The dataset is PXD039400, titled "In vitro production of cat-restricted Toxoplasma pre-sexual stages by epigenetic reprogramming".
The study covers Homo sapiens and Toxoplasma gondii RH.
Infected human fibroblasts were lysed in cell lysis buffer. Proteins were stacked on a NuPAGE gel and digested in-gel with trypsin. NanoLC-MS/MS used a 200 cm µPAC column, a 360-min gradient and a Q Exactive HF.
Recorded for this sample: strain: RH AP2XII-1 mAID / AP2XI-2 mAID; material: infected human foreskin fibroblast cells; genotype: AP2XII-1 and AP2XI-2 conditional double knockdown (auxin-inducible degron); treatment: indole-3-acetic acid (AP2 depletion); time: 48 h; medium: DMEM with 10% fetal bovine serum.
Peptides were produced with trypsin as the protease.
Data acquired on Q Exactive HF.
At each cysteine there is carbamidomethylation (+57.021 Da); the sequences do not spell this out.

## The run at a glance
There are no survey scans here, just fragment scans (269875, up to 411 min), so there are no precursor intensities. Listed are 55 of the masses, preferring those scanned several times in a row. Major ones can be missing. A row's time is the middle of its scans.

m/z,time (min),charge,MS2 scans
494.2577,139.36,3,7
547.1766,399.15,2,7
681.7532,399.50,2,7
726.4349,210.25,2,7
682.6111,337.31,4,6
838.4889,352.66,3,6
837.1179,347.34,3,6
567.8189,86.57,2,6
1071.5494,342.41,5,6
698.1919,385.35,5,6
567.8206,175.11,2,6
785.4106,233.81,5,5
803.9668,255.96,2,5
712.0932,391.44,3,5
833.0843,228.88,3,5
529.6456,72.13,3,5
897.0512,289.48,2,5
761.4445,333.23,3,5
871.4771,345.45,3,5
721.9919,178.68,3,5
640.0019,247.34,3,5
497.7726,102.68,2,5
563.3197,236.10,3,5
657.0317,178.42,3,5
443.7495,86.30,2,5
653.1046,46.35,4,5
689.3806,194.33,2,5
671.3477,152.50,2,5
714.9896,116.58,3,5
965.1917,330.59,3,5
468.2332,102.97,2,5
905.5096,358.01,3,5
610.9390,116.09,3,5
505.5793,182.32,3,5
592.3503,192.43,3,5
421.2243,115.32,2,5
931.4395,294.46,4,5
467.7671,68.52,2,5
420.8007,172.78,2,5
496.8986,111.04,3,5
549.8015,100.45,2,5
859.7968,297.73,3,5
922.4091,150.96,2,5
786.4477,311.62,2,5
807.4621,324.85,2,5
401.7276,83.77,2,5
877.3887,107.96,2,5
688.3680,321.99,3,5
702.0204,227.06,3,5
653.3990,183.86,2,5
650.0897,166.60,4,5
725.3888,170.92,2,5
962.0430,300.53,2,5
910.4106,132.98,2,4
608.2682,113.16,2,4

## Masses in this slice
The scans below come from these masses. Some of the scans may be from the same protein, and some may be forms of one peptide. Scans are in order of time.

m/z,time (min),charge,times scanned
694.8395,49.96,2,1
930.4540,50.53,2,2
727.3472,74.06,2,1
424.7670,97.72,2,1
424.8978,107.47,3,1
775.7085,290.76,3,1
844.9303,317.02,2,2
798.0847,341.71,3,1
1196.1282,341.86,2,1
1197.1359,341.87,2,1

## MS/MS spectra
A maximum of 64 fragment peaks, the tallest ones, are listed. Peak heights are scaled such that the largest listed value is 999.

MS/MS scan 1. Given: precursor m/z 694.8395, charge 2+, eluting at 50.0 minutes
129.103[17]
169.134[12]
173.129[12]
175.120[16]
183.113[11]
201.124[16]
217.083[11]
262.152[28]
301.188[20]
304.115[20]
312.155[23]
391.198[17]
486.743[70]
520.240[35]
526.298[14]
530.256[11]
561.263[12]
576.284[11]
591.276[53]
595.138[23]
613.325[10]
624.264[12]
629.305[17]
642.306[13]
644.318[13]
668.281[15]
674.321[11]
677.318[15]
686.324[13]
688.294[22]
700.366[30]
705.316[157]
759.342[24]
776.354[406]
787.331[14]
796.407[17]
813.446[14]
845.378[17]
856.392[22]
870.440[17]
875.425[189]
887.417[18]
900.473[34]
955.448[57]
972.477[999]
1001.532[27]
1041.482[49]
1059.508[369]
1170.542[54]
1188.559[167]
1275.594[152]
Explained peaks:
173.13 a_2
175.12 y_1
183.11 b_2-H2O
201.12 b_2
217.08 int SE
262.15 y_2
304.12 int SES
312.16 b_3-H2O
391.20 y_3
486.74 y_9++
520.24 y_4
530.26 y_10++
591.28 y_5
613.33 b_6
686.32 precursor-NH3++
688.29 y_6-NH3
705.32 y_6
776.35 y_7
875.43 y_8
955.45 y_9-NH3
972.48 y_9
1059.51 y_10
1170.54 y_11-H2O
1188.56 y_11
1275.59 y_12
Putative IDs: {"LSESPVANAEESR": "almost certain"}

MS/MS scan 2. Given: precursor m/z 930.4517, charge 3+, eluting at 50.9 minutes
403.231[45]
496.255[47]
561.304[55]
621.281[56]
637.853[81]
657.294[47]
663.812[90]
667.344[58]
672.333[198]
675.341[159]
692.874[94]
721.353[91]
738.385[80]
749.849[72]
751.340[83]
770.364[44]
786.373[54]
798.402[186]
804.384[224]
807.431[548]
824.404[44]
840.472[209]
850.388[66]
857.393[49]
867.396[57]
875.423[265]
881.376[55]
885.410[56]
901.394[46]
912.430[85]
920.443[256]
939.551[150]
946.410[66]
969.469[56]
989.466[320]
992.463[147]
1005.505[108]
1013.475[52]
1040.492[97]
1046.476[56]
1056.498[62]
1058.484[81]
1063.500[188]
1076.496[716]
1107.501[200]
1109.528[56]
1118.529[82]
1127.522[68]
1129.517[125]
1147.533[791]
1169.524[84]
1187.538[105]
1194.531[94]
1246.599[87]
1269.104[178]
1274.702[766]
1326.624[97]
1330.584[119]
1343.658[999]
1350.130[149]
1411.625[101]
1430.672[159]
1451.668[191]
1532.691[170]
Explained peaks:
403.23 y_5
496.26 int PAANAA
561.30 y_7
663.81 y_15-NH3++
667.34 b_7
672.33 y_15++
675.34 y_8
721.35 b_8-NH3
738.39 b_8
786.37 y_9-H2O
804.38 y_9
875.42 y_10
989.47 y_11
1058.48 y_12-H2O
1076.50 y_12
1129.52 y_13-H2O
1147.53 y_13
1246.60 y_14
1326.62 y_15-NH3
1343.66 y_15
1430.67 y_16
Putative IDs: {"IEPAANAATSGASAGSSPVASNAENSAGGAAK via the M+3 peak": "highly likely"}

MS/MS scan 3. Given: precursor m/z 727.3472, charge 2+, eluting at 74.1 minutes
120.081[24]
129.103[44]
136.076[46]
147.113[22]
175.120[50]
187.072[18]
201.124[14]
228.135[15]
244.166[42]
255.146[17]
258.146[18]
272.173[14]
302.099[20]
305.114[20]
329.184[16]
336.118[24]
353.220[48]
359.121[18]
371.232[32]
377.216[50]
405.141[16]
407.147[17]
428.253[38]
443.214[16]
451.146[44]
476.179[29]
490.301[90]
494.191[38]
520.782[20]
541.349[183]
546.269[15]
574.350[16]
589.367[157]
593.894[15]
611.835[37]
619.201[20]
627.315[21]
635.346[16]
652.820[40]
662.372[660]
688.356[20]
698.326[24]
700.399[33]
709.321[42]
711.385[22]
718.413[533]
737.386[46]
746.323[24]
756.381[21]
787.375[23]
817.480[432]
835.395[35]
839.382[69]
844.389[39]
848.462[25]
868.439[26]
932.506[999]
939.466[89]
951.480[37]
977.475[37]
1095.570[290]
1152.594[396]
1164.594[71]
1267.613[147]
Explained peaks:
136.08 Y immonium
175.12 y_1
187.07 b_2
302.10 b_3
336.12 int DGY
359.12 b_4
377.22 y_3
443.21 int DVEV
451.15 int DDGY
490.30 y_4
589.37 y_5
619.20 b_6-H2O
700.40 y_6-H2O
718.41 y_6
817.48 y_7
932.51 y_8
1095.57 y_9
1152.59 y_10
1267.61 y_11
Putative IDs: {"ADDGYDVEVITTR": "almost certain"}

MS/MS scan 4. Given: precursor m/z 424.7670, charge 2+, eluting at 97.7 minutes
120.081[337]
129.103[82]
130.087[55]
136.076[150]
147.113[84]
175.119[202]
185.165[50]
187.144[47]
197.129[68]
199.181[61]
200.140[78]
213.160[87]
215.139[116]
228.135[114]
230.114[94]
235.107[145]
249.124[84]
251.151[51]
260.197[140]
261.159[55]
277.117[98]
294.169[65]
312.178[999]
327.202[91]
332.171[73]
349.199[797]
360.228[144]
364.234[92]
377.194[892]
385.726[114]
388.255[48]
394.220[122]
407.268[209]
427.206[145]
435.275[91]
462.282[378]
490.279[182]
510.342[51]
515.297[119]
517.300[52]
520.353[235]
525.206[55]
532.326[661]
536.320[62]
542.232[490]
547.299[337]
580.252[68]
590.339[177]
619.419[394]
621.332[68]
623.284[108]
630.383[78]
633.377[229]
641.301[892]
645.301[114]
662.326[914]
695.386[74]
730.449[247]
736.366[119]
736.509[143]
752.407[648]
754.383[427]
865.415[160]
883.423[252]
Explained peaks:
120.08 F immonium
129.10 y_1-H2O
130.09 y_1-NH3
147.11 y_1
230.11 b_2
260.20 y_2
407.27 y_3
520.35 y_4
619.42 y_5
730.45 y_6-NH3
Putative IDs: {"TQVLFLK": "highly likely"}

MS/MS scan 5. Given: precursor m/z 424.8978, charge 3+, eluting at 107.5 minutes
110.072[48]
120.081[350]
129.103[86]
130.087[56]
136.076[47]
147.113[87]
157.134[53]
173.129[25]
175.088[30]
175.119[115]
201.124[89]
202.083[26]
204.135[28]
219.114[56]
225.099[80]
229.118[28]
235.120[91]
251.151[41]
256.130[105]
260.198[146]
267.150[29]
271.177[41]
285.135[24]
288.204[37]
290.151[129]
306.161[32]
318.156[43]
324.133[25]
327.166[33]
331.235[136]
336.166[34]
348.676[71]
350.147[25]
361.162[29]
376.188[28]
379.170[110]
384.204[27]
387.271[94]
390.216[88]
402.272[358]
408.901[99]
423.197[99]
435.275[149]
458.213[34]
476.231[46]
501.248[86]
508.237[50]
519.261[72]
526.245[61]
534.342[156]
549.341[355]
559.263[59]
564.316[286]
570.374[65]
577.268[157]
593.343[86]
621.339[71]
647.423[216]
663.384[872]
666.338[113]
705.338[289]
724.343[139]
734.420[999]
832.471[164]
Explained peaks:
110.07 H immonium
120.08 F immonium
129.10 y_1-H2O
130.09 y_1-NH3
147.11 y_1
260.20 y_2
290.15 int FAA
318.16 b_3-H2O
331.24 y_3
336.17 b_3
379.17 int HSPG
402.27 y_4
423.20 b_4
549.34 y_5
559.26 b_6-H2O
577.27 b_6
724.34 b_7
Putative IDs: {"TPHSPGFFAALK": "almost certain"}

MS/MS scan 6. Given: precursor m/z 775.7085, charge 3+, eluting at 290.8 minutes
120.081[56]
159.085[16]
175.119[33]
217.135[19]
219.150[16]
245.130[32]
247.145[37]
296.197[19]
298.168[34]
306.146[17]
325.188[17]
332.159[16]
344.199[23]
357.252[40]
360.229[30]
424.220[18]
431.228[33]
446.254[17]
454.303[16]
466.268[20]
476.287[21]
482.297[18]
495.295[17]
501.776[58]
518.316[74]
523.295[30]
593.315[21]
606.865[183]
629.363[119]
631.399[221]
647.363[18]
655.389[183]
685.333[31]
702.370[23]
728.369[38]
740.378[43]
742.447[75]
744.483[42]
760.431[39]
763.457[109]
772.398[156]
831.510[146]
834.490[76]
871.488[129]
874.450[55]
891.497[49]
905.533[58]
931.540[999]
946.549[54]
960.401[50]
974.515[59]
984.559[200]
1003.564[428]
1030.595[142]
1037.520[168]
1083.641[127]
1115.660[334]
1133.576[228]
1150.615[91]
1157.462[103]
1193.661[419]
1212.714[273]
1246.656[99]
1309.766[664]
Explained peaks:
120.08 F immonium
175.12 y_1
306.15 b_3
518.32 y_4
631.40 y_5
744.48 y_6
831.51 y_7
946.55 y_8
960.40 b_8
1003.56 y_9
1150.62 y_10
1157.46 b_11-H2O
Putative IDs: {"TGFLCEHDAGSFGDSILMLVR": "almost certain"}

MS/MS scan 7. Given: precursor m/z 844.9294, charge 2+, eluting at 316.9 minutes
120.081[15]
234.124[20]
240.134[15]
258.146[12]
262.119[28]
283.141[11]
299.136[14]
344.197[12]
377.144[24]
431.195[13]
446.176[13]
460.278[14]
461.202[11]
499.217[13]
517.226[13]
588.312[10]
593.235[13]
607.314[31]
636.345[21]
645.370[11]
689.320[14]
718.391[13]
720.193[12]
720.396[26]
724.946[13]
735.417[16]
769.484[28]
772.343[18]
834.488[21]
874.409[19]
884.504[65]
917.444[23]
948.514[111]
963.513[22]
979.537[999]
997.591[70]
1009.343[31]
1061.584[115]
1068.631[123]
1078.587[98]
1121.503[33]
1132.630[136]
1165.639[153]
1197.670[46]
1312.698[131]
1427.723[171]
Explained peaks:
120.08 F immonium
234.12 a_2
262.12 b_2
344.20 int VPF
377.14 b_3
593.24 b_5-H2O
636.35 y_5
718.39 y_6-NH3
735.42 y_6
979.54 y_8
1061.58 y_9-NH3
1078.59 y_9
1165.64 y_10
1312.70 y_11
1427.72 y_12
Putative IDs: {"NFDFSVPFVFSLNR": "almost certain"}

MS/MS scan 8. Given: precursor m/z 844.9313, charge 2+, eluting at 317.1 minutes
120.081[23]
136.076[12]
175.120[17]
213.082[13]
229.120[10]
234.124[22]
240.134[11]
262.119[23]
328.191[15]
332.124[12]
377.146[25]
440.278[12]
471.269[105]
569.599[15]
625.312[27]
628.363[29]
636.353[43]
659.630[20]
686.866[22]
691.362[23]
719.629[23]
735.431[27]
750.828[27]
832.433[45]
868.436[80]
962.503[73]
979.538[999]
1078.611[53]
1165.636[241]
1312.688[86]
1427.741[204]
Same precursor as scan 7 and at about the same time. The peaks in common include scan 7's b_2, b_3, y_5, y_8, y_9, y_10, y_11 and y_12.
Explained peaks:
120.08 F immonium
175.12 y_1
234.12 a_2
262.12 b_2
377.15 b_3
471.27 y_4-H2O
636.35 y_5
962.50 y_8-NH3
979.54 y_8
1078.61 y_9
1165.64 y_10
1312.69 y_11
1427.74 y_12
Putative IDs: {"NFDFSVPFVFSLNR": "almost certain"}

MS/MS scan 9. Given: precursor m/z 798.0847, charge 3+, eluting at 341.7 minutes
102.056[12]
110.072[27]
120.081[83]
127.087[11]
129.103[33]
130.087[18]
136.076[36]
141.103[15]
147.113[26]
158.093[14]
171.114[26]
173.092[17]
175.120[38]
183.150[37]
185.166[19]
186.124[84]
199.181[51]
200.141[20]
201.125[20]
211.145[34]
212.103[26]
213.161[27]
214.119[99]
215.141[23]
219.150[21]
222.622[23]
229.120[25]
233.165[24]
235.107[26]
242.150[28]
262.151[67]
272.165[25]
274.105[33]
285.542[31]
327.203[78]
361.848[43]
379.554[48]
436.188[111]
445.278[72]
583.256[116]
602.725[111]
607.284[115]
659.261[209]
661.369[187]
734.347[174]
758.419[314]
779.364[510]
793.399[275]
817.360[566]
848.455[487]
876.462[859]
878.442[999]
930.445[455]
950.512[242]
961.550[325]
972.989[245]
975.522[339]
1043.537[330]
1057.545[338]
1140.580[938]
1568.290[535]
Explained peaks:
102.06 E immonium
120.08 F immonium
129.10 y_1-H2O
130.09 y_1-NH3
147.11 y_1
186.12 a_2
214.12 b_2
242.15 int VAA
327.20 b_3
436.19 y_3
583.26 y_4
817.36 y_6
930.45 y_7
1043.54 y_8
1140.58 y_9
Putative IDs: {"NVIINDQVAAVNPLLSFFCEK via the M+1 peak": "more likely than not", "NVIIN(deam)DQVAAVNPLLSFFCEK": "less likely", "NVIINDQVAAVN(deam)PLLSFFCEK": "less likely"}
Deamidation and a 13C precursor both add about 1 Da.

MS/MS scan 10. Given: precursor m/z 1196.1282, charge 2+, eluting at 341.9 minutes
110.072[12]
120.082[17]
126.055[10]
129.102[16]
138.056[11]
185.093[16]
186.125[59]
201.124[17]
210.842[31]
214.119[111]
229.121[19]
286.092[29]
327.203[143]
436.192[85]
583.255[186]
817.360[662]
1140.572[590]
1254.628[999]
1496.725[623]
Explained peaks:
120.08 F immonium
129.10 y_1-H2O
186.13 a_2
201.12 int LS
214.12 b_2
327.20 b_3
436.19 y_3
583.26 y_4
817.36 y_6
1140.57 y_9
1254.63 y_10
Putative IDs: {"NVIINDQVAAVNPLLSFFCEK": "highly likely"}

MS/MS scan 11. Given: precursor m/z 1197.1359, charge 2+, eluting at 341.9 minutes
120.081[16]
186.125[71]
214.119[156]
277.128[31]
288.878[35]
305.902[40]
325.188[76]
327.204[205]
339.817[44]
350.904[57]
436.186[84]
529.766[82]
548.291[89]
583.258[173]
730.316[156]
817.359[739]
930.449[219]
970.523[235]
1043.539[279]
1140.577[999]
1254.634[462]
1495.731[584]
Explained peaks:
120.08 F immonium
186.13 a_2
214.12 b_2
325.19 int NPL
327.20 b_3
436.19 y_3
583.26 y_4
730.32 y_5
817.36 y_6
930.45 y_7
1043.54 y_8
1140.58 y_9
1254.63 y_10
Putative IDs: {"NVIINDQVAAVNPLLSFFCEK via the M+2 peak": "highly likely"}

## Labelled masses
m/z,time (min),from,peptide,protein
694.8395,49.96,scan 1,LSESPVANAEESR,peptidylprolyl isomerase (A0A7J6JXU9)
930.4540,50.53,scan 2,IEPAANAATSGASAGSSPVASNAENSAGGAAK via the M+3 peak,a variant or close relative of peptidylprolyl isomerase (A0A7J6JXU9)
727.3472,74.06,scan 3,ADDGYDVEVITTR,"Alpha-1,3/1,6-mannosyltransferase ALG2 (A0A0F7V1P7)"
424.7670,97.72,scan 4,TQVLFLK,"Alpha-1,3/1,6-mannosyltransferase ALG2 (A0A0F7V1P7)"
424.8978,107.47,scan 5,TPHSPGFFAALK,"Alpha-1,3/1,6-mannosyltransferase ALG2 (A0A0F7V1P7)"
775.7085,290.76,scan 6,TGFLCEHDAGSFGDSILMLVR,"Alpha-1,3/1,6-mannosyltransferase ALG2 (A0A0F7V1P7)"
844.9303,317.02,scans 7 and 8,NFDFSVPFVFSLNR,"Alpha-1,3/1,6-mannosyltransferase ALG2 (A0A0F7V1P7)"
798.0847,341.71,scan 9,NVIINDQVAAVNPLLSFFCEK via the M+1 peak (uncertain),"Alpha-1,3/1,6-mannosyltransferase ALG2 (A0A0F7V1P7)"
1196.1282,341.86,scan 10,NVIINDQVAAVNPLLSFFCEK,"Alpha-1,3/1,6-mannosyltransferase ALG2 (A0A0F7V1P7)"
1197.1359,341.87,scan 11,NVIINDQVAAVNPLLSFFCEK via the M+2 peak,"Alpha-1,3/1,6-mannosyltransferase ALG2 (A0A0F7V1P7)"

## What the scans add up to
- Scans 1 and 2: 2 peptides of peptidylprolyl isomerase (TGRH88_053210, A0A7J6JXU9, Toxoplasma gondii) or of its close relatives.
- Scans 3, 4, 5, 6, 7, 8, 9, 10 and 11: 6 peptides of Alpha-1,3/1,6-mannosyltransferase ALG2 (BN1205_068580, A0A0F7V1P7, Toxoplasma gondii). These scans cover residues 80-92, 149-169, 185-196, 276-289, 371-377 and 434-454 of its 506 residues.